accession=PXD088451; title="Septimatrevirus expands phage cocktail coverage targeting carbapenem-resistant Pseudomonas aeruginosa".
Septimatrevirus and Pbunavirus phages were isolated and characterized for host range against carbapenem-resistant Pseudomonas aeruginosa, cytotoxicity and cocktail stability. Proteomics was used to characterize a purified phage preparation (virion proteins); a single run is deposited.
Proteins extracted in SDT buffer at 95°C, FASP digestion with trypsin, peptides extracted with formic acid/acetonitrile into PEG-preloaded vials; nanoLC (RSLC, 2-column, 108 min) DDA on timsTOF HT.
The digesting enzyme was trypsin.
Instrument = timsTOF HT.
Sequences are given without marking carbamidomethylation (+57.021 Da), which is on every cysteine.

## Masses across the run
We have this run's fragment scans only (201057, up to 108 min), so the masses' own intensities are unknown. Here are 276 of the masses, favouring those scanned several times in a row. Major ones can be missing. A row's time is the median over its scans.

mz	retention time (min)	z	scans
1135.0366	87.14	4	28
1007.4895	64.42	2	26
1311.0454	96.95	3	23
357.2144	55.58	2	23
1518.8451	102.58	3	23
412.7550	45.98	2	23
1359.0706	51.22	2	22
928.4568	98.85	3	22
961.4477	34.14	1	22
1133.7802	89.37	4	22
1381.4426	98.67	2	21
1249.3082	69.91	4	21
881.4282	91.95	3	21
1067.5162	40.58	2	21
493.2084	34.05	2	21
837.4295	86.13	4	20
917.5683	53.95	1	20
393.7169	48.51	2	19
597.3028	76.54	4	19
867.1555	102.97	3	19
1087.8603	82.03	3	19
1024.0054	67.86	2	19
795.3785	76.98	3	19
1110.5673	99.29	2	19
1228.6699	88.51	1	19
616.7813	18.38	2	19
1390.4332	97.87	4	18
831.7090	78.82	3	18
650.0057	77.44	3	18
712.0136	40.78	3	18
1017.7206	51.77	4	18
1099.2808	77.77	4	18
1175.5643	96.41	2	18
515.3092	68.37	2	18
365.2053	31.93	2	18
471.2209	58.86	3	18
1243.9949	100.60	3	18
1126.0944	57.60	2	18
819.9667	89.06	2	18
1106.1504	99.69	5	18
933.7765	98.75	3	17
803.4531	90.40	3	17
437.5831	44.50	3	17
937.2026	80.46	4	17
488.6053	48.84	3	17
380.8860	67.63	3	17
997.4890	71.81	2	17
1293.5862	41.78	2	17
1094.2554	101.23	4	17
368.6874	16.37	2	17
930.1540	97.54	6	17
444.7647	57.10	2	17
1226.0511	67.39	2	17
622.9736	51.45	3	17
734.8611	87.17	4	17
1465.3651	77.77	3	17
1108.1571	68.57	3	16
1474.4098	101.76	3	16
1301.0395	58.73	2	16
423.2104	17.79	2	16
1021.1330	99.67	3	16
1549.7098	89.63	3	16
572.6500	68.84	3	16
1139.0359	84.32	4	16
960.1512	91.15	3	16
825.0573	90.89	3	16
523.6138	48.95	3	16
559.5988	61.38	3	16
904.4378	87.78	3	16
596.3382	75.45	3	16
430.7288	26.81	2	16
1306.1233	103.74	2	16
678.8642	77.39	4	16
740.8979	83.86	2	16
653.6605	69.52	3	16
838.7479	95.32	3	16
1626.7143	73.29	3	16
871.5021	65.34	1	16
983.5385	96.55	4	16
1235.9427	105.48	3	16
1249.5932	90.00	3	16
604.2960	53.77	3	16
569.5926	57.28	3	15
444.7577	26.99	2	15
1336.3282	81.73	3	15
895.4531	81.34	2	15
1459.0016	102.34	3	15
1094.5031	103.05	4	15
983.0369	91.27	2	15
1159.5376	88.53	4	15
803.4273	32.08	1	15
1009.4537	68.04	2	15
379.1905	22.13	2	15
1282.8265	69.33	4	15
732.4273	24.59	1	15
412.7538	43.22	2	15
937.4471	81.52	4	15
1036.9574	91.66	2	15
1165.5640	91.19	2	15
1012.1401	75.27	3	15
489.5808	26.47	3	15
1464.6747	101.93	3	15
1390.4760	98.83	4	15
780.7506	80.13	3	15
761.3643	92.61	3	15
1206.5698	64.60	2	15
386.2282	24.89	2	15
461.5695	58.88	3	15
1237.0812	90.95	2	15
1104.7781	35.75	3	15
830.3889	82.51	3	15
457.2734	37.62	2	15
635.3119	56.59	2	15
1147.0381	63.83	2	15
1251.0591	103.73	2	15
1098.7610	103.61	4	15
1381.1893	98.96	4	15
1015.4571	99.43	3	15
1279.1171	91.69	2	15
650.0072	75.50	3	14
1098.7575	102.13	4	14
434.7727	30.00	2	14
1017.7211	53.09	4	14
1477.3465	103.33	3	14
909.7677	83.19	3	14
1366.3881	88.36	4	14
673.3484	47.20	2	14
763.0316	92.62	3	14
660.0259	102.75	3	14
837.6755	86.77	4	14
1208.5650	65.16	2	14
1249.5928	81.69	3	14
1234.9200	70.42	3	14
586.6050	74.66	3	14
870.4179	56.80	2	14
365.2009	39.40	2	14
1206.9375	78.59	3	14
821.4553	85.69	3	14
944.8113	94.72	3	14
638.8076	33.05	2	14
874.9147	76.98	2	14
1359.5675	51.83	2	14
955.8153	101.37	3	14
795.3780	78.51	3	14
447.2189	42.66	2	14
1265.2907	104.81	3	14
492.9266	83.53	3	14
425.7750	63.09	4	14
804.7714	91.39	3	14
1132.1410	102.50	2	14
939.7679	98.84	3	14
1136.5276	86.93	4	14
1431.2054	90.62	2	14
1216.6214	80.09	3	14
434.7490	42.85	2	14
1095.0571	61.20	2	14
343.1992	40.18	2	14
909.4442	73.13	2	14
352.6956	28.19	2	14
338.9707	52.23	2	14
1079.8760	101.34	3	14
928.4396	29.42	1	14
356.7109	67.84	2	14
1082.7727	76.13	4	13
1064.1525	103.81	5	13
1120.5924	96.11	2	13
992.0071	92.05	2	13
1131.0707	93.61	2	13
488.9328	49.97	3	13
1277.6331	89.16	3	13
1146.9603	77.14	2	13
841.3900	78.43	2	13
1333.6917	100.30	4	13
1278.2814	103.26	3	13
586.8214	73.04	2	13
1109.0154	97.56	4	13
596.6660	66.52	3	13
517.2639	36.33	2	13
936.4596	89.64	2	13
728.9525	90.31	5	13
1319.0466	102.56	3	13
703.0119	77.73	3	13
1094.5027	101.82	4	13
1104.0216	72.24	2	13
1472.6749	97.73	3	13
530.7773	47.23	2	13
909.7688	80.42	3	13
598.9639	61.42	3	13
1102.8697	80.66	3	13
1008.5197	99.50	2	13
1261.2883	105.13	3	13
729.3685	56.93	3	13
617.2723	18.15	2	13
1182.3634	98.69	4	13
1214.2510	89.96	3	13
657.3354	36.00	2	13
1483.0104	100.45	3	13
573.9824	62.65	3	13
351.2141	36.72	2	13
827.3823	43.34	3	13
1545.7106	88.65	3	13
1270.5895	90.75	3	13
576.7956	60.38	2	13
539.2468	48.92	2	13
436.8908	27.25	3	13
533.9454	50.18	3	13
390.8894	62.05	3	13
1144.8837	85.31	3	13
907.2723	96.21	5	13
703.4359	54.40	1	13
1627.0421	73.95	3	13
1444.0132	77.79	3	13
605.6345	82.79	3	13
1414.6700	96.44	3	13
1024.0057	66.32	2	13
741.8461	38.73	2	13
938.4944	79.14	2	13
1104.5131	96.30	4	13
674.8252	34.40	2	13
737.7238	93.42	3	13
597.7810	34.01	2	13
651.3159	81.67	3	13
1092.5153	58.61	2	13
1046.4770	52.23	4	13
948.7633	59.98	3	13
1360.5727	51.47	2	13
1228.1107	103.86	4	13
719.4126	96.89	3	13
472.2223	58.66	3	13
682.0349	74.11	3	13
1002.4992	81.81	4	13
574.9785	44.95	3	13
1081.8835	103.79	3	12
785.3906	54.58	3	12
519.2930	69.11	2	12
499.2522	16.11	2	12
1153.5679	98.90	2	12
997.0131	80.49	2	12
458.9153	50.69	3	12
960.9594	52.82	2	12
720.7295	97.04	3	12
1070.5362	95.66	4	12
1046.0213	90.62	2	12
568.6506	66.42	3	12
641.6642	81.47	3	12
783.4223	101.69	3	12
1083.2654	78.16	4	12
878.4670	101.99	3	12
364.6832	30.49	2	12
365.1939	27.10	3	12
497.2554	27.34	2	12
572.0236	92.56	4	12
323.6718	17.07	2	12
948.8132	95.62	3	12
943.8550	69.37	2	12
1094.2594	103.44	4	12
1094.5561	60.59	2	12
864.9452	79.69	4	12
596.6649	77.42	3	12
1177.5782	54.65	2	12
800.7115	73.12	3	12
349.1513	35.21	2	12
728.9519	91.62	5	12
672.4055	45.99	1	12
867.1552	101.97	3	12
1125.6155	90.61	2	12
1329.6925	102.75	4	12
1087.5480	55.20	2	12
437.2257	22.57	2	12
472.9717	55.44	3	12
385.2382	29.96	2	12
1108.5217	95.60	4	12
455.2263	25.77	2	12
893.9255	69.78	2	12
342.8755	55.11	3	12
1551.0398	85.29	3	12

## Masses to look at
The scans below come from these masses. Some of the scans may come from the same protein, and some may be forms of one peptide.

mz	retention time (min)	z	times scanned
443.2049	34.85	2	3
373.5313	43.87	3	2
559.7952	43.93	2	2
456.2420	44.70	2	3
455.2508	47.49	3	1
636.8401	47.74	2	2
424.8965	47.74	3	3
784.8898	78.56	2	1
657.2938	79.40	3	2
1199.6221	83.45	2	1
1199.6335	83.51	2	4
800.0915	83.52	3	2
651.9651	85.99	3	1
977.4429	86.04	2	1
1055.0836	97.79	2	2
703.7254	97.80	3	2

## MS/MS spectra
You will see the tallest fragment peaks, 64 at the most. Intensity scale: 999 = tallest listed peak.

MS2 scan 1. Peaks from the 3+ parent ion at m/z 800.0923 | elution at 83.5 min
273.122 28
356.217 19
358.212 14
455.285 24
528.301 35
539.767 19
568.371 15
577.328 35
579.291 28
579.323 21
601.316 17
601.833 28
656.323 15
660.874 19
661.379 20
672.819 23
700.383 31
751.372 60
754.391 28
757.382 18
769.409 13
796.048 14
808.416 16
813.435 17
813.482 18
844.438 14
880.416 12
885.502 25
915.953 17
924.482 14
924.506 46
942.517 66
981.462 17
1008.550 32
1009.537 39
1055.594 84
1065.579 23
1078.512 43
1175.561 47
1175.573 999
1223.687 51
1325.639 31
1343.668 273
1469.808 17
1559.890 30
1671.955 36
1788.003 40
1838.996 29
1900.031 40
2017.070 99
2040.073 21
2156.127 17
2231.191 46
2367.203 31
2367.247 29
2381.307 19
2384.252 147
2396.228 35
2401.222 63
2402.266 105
Putative peptide: LEIVLTDTGLPAPPTEGDAVAYR (prob. 0.99)
Peak assignments: 579.32 -> y5, 751.37 -> y7, 880.42 -> y8, 981.46 -> y9, 1078.51 -> y10, 539.77 -> y10 2+, 1175.57 -> y11, 1343.67 -> y13, 757.38 -> y15 2+, 915.95 -> y18 2+, 2156.13 -> y21, 356.22 -> b3, 455.29 -> b4, 568.37 -> b5, 885.50 -> b8, 942.52 -> b9, 1055.59 -> b10, 1223.69 -> b12, 579.29 -> y11-H2O 2+, 1325.64 -> y13-H2O, 924.51 -> b9-H2O

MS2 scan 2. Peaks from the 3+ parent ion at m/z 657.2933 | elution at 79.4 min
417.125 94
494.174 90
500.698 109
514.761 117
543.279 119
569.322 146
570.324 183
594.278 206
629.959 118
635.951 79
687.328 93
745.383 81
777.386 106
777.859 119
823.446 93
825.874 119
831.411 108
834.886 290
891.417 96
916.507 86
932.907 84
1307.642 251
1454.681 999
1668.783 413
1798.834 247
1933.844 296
Putative peptide: DGEDVM[Oxidation]FDETFVHWVK (prob. 0.90)
Peak assignments: 569.32 -> y4, 916.51 -> y7, 1307.64 -> y10, 1454.68 -> y11, 777.39 -> y12 2+, 1668.78 -> y13, 834.89 -> y13 2+, 417.13 -> b4, 514.76 -> y8-NH3 2+, 745.38 -> y12-CH4SO 2+, 825.87 -> y13-H2O 2+

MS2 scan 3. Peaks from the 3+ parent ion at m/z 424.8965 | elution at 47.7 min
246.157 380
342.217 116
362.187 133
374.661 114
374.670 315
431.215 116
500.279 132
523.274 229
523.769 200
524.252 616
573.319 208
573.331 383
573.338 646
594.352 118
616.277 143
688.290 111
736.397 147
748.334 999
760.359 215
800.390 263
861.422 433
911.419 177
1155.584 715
Putative peptide: VQLALSHYDAR (prob. 0.99)
Peak assignments: 246.16 -> y2, 524.25 -> y4, 748.33 -> y6, 374.67 -> y6 2+, 861.42 -> y7, 431.22 -> y7 2+, 523.27 -> y9 2+, 1155.58 -> y10-H2O, 594.35 -> b6-H2O

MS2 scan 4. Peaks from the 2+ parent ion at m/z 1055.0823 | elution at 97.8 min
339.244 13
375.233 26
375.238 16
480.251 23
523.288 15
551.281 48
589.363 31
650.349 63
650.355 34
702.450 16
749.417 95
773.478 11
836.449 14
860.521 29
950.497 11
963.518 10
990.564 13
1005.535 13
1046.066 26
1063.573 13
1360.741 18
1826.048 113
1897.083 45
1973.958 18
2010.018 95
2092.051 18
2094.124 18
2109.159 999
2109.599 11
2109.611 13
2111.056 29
Putative peptide: DPAPVAVVSNLGESAITLSLR (prob. 0.99)
Peak assignments: 375.23 -> y3, 589.36 -> y5, 702.45 -> y6, 773.48 -> y7, 860.52 -> y8, 1360.74 -> y13, 1826.05 -> y18, 1897.08 -> y19, 480.25 -> b5, 551.28 -> b6, 650.35 -> b7, 749.42 -> b8, 836.45 -> b9, 950.50 -> b10, 1063.57 -> b11, 523.29 -> a6, 1046.07 -> parent-H2O 2+, 2109.16 -> parent

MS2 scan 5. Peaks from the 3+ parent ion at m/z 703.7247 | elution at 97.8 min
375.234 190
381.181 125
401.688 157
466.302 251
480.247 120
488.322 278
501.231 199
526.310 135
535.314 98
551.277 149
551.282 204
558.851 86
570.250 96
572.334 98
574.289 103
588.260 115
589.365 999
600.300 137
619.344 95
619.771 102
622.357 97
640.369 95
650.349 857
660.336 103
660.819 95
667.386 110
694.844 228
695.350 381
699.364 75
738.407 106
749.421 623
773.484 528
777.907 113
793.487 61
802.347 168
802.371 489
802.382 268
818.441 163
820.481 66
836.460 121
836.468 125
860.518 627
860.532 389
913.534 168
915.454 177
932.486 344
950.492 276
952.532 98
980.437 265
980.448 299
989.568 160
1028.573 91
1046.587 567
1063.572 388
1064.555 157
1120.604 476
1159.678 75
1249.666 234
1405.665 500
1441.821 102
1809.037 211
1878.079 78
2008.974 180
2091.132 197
Same neutral mass as scan 4, in a different charge state and at about the same time. Shared peaks include that scan's b8, b9, b10, b11, y3, y5, y7 and y8.
Putative peptide: DPAPVAVVSNLGESAITLSLR (prob. 0.99)
Peak assignments: 375.23 -> y3, 488.32 -> y4, 589.37 -> y5, 773.48 -> y7, 860.52 -> y8, 989.57 -> y9, 1046.59 -> y10, 1159.68 -> y11, 913.53 -> y18 2+, 381.18 -> b4, 480.25 -> b5, 551.28 -> b6, 650.35 -> b7, 749.42 -> b8, 836.46 -> b9, 950.49 -> b10, 1063.57 -> b11, 1120.60 -> b12, 1249.67 -> b13, 572.33 -> y5-NH3, 1028.57 -> y10-H2O, 1441.82 -> y14-H2O, 1809.04 -> y18-NH3, 818.44 -> b9-H2O, 932.49 -> b10-H2O, 622.36 -> a7, 466.30 -> int(PVAVV)

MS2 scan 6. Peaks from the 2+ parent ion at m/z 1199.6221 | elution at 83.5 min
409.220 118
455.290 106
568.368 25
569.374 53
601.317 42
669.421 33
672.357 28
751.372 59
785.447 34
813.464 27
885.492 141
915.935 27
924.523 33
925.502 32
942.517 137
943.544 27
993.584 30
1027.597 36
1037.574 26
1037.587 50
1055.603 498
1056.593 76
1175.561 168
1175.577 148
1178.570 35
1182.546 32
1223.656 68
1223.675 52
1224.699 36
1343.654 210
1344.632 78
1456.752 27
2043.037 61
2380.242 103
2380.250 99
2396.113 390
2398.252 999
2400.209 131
Same neutral mass as scan 1, at another charge and at about the same time. The peaks in common include scan 1's b8, b9, b10, b12, y7, y11, y13 and y18 2+.
Putative peptide: LEIVLTDTGLPAPPTEGDAVAYR (prob. 0.90)
Peak assignments: 409.22 -> y3, 751.37 -> y7, 1175.58 -> y11, 1343.65 -> y13, 1456.75 -> y14, 915.94 -> y18 2+, 2043.04 -> y20, 455.29 -> b4, 568.37 -> b5, 669.42 -> b6, 885.49 -> b8, 942.52 -> b9, 1055.60 -> b10, 1223.68 -> b12, 1037.59 -> b10-H2O, 1027.60 -> a10, 2398.25 -> parent

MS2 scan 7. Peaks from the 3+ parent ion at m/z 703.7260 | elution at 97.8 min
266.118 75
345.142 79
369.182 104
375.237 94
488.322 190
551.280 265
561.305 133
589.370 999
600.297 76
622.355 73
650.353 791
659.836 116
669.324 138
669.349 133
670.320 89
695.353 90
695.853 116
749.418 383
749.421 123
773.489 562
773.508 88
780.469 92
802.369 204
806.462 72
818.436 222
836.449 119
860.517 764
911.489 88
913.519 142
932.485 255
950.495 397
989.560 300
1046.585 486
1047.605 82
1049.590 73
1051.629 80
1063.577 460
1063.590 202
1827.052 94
The same precursor as scan 5 and at about the same time. Recurring here: scan 5's y3, y4, y5, y7, y8, y9, y10 and y18 2+.
Putative peptide: DPAPVAVVSNLGESAITLSLR (prob. 0.99)
Peak assignments: 375.24 -> y3, 488.32 -> y4, 589.37 -> y5, 773.49 -> y7, 860.52 -> y8, 989.56 -> y9, 1046.59 -> y10, 913.52 -> y18 2+, 551.28 -> b6, 650.35 -> b7, 749.42 -> b8, 836.45 -> b9, 950.50 -> b10, 1063.58 -> b11, 806.46 -> y16-H2O 2+, 266.12 -> b3-H2O, 818.44 -> b9-H2O, 932.49 -> b10-H2O, 622.36 -> a7, 345.14 -> int(GESA)

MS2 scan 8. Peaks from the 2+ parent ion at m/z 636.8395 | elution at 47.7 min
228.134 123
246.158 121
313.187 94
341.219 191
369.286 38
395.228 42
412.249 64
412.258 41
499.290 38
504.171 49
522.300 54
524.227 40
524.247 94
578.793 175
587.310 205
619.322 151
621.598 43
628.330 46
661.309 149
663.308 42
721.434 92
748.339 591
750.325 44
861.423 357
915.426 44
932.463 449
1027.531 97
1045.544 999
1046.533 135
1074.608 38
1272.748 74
The same neutral mass as scan 3, in a different charge state and at about the same time. Shared peaks include that scan's y2, y4, y6 and y7.
Putative peptide: VQLALSHYDAR (prob. 0.99)
Peak assignments: 246.16 -> y2, 524.25 -> y4, 661.31 -> y5, 748.34 -> y6, 861.42 -> y7, 932.46 -> y8, 1045.54 -> y9, 587.31 -> y10 2+, 228.13 -> b2, 341.22 -> b3, 412.26 -> b4, 1027.53 -> b9, 915.43 -> y8-NH3, 578.79 -> y10-NH3 2+, 395.23 -> b4-NH3, 628.33 -> parent-NH3 2+, 313.19 -> int(QLA)

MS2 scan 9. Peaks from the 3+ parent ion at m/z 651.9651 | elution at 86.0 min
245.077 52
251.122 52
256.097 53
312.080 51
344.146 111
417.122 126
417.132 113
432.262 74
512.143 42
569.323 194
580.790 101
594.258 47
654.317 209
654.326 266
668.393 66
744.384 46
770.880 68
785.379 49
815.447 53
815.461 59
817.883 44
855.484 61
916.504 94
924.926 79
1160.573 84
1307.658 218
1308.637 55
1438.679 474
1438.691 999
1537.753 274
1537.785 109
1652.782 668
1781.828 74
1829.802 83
Compared with scan 2, this peptide measures about 15.98 Da lighter. Shared peaks include that scan's b4, y4, y7 and y10. Shifted by that mass: that scan's y11 to 1438.68, y13 to 1652.78.
Putative peptide: DGEDVMFDETFVHWVK (prob. 0.99)
Peak assignments: 432.26 -> y3, 569.32 -> y4, 668.39 -> y5, 815.46 -> y6, 916.50 -> y7, 1160.57 -> y9, 580.79 -> y9 2+, 1307.66 -> y10, 654.33 -> y10 2+, 1438.68 -> y11, 1537.75 -> y12, 1652.78 -> y13, 1781.83 -> y14, 417.12 -> b4, 817.88 -> y13-H2O 2+, 245.08 -> int(ED), 344.15 -> int(EDV)

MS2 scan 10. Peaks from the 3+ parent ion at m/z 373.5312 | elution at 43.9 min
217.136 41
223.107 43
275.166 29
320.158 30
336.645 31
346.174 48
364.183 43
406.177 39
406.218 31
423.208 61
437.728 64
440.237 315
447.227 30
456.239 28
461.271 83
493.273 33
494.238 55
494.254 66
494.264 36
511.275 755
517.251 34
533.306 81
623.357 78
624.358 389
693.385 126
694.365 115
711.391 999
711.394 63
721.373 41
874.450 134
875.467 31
Putative peptide: MLYSLAQHR (prob. 0.99)
Peak assignments: 440.24 -> y3, 511.28 -> y4, 624.36 -> y5, 711.39 -> y6, 874.45 -> y7, 437.73 -> y7 2+, 423.21 -> y3-NH3, 693.39 -> y6-H2O, 694.37 -> y6-NH3, 217.14 -> a2

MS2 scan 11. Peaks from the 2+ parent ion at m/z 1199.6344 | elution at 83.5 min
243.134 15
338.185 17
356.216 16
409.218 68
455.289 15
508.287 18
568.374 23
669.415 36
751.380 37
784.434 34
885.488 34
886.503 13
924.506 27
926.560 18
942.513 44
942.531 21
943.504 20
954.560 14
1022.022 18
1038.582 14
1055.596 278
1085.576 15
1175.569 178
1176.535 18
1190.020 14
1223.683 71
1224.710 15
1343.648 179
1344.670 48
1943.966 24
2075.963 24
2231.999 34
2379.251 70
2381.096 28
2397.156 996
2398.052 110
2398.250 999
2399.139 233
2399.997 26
Same neutral mass as scan 1, at another charge and at about the same time. The peaks in common include scan 1's b5, b8, b9, b10, b12, y7, y11 and y13.
Putative peptide: LEIVLTDTGLPAPPTEGDAVAYR (prob. 0.99)
Peak assignments: 338.19 -> y2, 409.22 -> y3, 508.29 -> y4, 751.38 -> y7, 1175.57 -> y11, 1343.65 -> y13, 1943.97 -> y19, 1022.02 -> y20 2+, 243.13 -> b2, 356.22 -> b3, 455.29 -> b4, 568.37 -> b5, 669.42 -> b6, 784.43 -> b7, 885.49 -> b8, 942.51 -> b9, 1055.60 -> b10, 1223.68 -> b12, 924.51 -> b9-H2O, 2398.25 -> parent

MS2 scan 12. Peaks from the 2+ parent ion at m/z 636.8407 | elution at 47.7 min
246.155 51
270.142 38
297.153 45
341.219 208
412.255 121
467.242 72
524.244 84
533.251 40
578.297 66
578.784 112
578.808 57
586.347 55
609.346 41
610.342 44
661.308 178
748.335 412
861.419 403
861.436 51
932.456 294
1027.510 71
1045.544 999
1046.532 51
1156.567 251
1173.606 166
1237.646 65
The same neutral mass as scan 3, in a different charge state and at about the same time. The peaks in common include scan 3's y2, y4, y6 and y7.
Putative peptide: VQLALSHYDAR (prob. 0.99)
Peak assignments: 246.16 -> y2, 524.24 -> y4, 661.31 -> y5, 748.34 -> y6, 861.42 -> y7, 932.46 -> y8, 1045.54 -> y9, 1173.61 -> y10, 341.22 -> b3, 412.26 -> b4, 1027.51 -> b9, 1156.57 -> y10-NH3, 578.30 -> y10-H2O 2+, 578.78 -> y10-NH3 2+

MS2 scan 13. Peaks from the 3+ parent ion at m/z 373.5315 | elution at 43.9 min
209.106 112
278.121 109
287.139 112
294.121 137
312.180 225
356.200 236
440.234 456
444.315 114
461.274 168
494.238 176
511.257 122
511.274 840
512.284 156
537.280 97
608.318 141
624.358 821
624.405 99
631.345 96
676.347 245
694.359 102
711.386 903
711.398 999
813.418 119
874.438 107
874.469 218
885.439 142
Same precursor as scan 10 and at about the same time. Recurring here: that scan's y3, y4, y5, y6 and y7.
Putative peptide: MLYSLAQHR (prob. 0.99)
Peak assignments: 312.18 -> y2, 440.23 -> y3, 511.27 -> y4, 624.36 -> y5, 711.39 -> y6, 356.20 -> y6 2+, 874.44 -> y7, 608.32 -> b5, 494.24 -> y4-NH3, 694.36 -> y6-NH3

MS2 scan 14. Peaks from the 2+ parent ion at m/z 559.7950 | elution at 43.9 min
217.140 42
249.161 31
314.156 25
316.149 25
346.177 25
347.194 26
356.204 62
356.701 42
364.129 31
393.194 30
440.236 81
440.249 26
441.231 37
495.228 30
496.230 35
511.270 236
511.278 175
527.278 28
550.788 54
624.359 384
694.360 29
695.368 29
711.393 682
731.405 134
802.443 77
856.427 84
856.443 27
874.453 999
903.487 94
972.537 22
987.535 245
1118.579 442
The same neutral mass as scan 13, in a different charge state and at about the same time. The peaks in common include scan 13's y3, y4, y5, y6, y6 2+ and y7.
Putative peptide: MLYSLAQHR (prob. 0.99)
Peak assignments: 440.24 -> y3, 511.27 -> y4, 624.36 -> y5, 711.39 -> y6, 356.20 -> y6 2+, 874.45 -> y7, 987.54 -> y8, 495.23 -> b4, 694.36 -> y6-NH3, 347.19 -> y6-H2O 2+, 856.44 -> y7-H2O, 217.14 -> a2, 550.79 -> parent-H2O 2+, 1118.58 -> parent

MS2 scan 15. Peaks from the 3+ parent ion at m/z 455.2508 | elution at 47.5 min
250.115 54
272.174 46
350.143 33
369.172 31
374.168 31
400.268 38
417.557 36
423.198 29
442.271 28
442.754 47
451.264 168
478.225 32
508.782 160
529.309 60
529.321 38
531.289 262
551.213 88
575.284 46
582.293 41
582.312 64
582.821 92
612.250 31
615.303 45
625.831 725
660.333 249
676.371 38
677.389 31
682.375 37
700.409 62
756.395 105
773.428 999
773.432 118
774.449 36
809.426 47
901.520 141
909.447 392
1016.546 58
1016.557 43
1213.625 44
Putative peptide: ISFDKPFEKPR (prob. 0.99)
Peak assignments: 272.17 -> y2, 400.27 -> y3, 529.31 -> y4, 676.37 -> y5, 773.43 -> y6, 901.52 -> y7, 451.26 -> y7 2+, 1016.56 -> y8, 508.78 -> y8 2+, 582.31 -> y9 2+, 625.83 -> y10 2+, 417.56 -> y10 3+, 756.40 -> y6-NH3, 442.75 -> y7-NH3 2+, 682.38 -> parent 2+

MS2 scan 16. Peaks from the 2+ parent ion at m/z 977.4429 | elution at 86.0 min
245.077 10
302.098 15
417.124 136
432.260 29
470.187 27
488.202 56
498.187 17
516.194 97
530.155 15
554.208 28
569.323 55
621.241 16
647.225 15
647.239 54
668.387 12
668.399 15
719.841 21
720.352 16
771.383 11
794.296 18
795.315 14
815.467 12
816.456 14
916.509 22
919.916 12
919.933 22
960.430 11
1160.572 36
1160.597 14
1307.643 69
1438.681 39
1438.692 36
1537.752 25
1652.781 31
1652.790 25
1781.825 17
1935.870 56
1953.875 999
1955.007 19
Same neutral mass as scan 9, in a different charge state and at about the same time. The peaks in common include scan 9's y6, y7, y9, y10, y11, y12, y13 and y14.
Putative peptide: DGEDVMFDETFVHWVK (prob. 0.99)
Peak assignments: 432.26 -> y3, 569.32 -> y4, 668.39 -> y5, 815.47 -> y6, 916.51 -> y7, 1160.57 -> y9, 1307.64 -> y10, 1438.68 -> y11, 719.84 -> y11 2+, 1537.75 -> y12, 1652.78 -> y13, 1781.83 -> y14, 919.93 -> y15 2+, 302.10 -> b3, 417.12 -> b4, 516.19 -> b5, 647.24 -> b6, 794.30 -> b7, 498.19 -> b5-H2O, 488.20 -> a5, 1953.88 -> parent

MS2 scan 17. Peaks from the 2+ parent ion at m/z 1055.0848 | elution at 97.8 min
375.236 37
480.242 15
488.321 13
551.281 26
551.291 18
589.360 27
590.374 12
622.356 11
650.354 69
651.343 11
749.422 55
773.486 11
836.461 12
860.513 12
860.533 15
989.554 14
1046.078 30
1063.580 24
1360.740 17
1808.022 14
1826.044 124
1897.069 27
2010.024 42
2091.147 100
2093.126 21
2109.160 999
The same neutral mass as scan 7, at another charge and at about the same time. Shared peaks include scan 7's b9, b11, y3, y4, y5, y7, y8 and y9.
Putative peptide: DPAPVAVVSNLGESAITLSLR (prob. 0.99)
Peak assignments: 375.24 -> y3, 488.32 -> y4, 589.36 -> y5, 773.49 -> y7, 860.51 -> y8, 989.55 -> y9, 1360.74 -> y13, 1826.04 -> y18, 1897.07 -> y19, 480.24 -> b5, 551.28 -> b6, 650.35 -> b7, 749.42 -> b8, 836.46 -> b9, 1063.58 -> b11, 1808.02 -> y18-H2O, 622.36 -> a7, 1046.08 -> parent-H2O 2+, 2109.16 -> parent

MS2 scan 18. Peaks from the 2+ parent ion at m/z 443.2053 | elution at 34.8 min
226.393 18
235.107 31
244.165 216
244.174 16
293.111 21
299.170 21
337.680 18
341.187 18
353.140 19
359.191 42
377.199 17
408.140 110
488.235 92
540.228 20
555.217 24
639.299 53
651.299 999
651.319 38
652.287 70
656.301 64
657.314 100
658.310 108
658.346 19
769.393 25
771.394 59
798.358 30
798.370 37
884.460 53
Putative peptide: SFYEDPK (prob. 0.99)
Peak assignments: 244.17 -> y2, 359.19 -> y3, 488.24 -> y4, 651.30 -> y5, 798.37 -> y6, 235.11 -> b2, 341.19 -> y3-H2O, 293.11 -> int(YE), 408.14 -> int(YED)

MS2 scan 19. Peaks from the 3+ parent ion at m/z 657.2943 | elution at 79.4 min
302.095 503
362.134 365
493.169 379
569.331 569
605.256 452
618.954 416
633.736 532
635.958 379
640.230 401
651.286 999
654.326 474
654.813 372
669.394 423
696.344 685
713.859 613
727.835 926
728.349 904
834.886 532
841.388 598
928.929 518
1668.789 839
Against scan 16, this peptide measures about 15.99 Da heavier. Recurring here: that scan's b3. Moved by the same mass, divided by the ion's charge: that scan's y11 2+ to 727.84, y13 to 1668.79.
Putative peptide: DGEDVM[Oxidation]FDETFVHWVK (prob. 0.60)
Peak assignments: 654.33 -> y10 2+, 727.84 -> y11 2+, 1668.79 -> y13, 834.89 -> y13 2+, 302.10 -> b3, 635.96 -> parent-CH4SO 3+, 651.29 -> parent-H2O 3+, 362.13 -> int(DVM[Oxidation])

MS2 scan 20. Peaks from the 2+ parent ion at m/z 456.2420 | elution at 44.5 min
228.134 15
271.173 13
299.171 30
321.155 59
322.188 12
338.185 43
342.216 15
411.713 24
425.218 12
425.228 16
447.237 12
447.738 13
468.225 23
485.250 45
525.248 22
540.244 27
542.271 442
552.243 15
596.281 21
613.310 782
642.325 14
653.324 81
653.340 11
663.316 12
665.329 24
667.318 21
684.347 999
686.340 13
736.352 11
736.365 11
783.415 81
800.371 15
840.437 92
Putative peptide: AGVAAGFYR (prob. 0.99)
Peak assignments: 338.19 -> y2, 485.25 -> y3, 542.27 -> y4, 613.31 -> y5, 684.35 -> y6, 783.42 -> y7, 840.44 -> y8, 228.13 -> b3, 299.17 -> b4, 321.16 -> y2-NH3, 468.23 -> y3-NH3, 525.25 -> y4-NH3, 596.28 -> y5-NH3, 667.32 -> y6-NH3, 447.24 -> parent-H2O 2+, 447.74 -> parent-H2O 2+ M+1

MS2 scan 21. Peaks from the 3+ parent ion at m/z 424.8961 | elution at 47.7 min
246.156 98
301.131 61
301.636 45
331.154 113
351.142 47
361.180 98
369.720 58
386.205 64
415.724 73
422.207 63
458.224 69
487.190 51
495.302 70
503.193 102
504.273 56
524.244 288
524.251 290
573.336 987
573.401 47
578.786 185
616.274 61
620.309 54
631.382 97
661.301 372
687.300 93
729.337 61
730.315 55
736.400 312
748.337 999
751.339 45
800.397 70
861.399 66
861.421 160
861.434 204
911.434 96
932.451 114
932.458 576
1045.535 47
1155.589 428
Same neutral mass as scan 12, in a different charge state and at about the same time. Shared peaks include scan 12's y2, y4, y5, y6, y7, y8 and y9.
Putative peptide: VQLALSHYDAR (prob. 0.99)
Peak assignments: 246.16 -> y2, 361.18 -> y3, 524.24 -> y4, 661.30 -> y5, 331.15 -> y5 2+, 748.34 -> y6, 861.42 -> y7, 932.46 -> y8, 1045.54 -> y9, 730.32 -> y6-H2O, 422.21 -> y7-H2O 2+, 458.22 -> y8-NH3 2+, 1155.59 -> y10-H2O, 578.79 -> y10-NH3 2+, 487.19 -> int(HYDA)

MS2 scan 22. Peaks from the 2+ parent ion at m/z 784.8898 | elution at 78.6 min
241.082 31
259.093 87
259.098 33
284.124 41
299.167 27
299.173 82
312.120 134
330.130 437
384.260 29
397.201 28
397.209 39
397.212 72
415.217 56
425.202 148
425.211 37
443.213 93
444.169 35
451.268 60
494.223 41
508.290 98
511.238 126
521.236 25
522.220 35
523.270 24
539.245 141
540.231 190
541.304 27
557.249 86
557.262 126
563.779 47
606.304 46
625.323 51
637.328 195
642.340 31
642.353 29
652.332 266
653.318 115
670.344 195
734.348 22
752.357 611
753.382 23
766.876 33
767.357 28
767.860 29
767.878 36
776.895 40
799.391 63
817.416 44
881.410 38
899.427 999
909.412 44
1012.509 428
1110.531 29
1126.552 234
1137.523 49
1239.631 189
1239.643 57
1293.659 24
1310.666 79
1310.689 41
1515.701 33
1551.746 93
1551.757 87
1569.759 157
Putative peptide: EEALNLFDEGYIR (prob. 0.99)
Peak assignments: 451.27 -> y3, 508.29 -> y4, 637.33 -> y5, 752.36 -> y6, 899.43 -> y7, 1012.51 -> y8, 1126.55 -> y9, 563.78 -> y9 2+, 1239.63 -> y10, 1310.67 -> y11, 259.09 -> b2, 330.13 -> b3, 443.21 -> b4, 557.26 -> b5, 670.34 -> b6, 817.42 -> b7, 734.35 -> y6-H2O, 881.41 -> y7-H2O, 1293.66 -> y11-NH3, 241.08 -> b2-H2O, 312.12 -> b3-H2O, 425.20 -> b4-H2O, 539.25 -> b5-H2O, 540.23 -> b5-NH3, 652.33 -> b6-H2O, 653.32 -> b6-NH3, 799.39 -> b7-H2O, 415.22 -> a4, 299.17 -> int(ALN)

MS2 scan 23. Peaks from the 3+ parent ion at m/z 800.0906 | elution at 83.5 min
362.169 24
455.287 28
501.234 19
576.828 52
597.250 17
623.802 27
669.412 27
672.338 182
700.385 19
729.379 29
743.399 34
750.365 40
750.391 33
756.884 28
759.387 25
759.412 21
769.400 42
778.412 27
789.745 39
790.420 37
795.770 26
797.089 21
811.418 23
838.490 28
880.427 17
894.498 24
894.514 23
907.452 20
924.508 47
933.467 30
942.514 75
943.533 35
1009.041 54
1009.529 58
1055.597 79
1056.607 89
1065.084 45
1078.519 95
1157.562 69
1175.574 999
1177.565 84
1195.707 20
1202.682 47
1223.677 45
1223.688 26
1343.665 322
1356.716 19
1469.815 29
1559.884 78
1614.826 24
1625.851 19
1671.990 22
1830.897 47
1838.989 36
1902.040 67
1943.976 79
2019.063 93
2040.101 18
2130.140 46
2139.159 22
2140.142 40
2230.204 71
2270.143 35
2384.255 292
The same neutral mass as scan 11, in a different charge state and at about the same time. Shared peaks include that scan's b4, b6, b9, b10, b12, y11, y13 and y19.
Putative peptide: LEIVLTDTGLPAPPTEGDAVAYR (prob. 0.90)
Peak assignments: 880.43 -> y8, 1078.52 -> y10, 1175.57 -> y11, 623.80 -> y12 2+, 1343.67 -> y13, 672.34 -> y13 2+, 1614.83 -> y16, 1830.90 -> y18, 1943.98 -> y19, 455.29 -> b4, 669.41 -> b6, 942.51 -> b9, 1055.60 -> b10, 1223.69 -> b12, 1157.56 -> y11-H2O, 924.51 -> b9-H2O, 597.25 -> int(PPTEGD), 1056.61 -> b10 M+1

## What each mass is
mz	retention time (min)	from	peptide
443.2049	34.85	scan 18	SFYEDPK
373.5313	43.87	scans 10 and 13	MLYSLAQHR
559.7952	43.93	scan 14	MLYSLAQHR
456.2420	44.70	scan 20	AGVAAGFYR
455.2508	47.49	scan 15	ISFDKPFEKPR
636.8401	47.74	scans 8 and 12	VQLALSHYDAR
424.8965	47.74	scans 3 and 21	VQLALSHYDAR
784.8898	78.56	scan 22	EEALNLFDEGYIR
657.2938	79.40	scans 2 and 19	DGEDVM[Oxidation]FDETFVHWVK
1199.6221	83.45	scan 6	LEIVLTDTGLPAPPTEGDAVAYR
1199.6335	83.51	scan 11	LEIVLTDTGLPAPPTEGDAVAYR
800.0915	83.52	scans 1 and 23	LEIVLTDTGLPAPPTEGDAVAYR
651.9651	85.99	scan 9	DGEDVMFDETFVHWVK
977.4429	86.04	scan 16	DGEDVMFDETFVHWVK
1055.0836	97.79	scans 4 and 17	DPAPVAVVSNLGESAITLSLR
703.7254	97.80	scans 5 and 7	DPAPVAVVSNLGESAITLSLR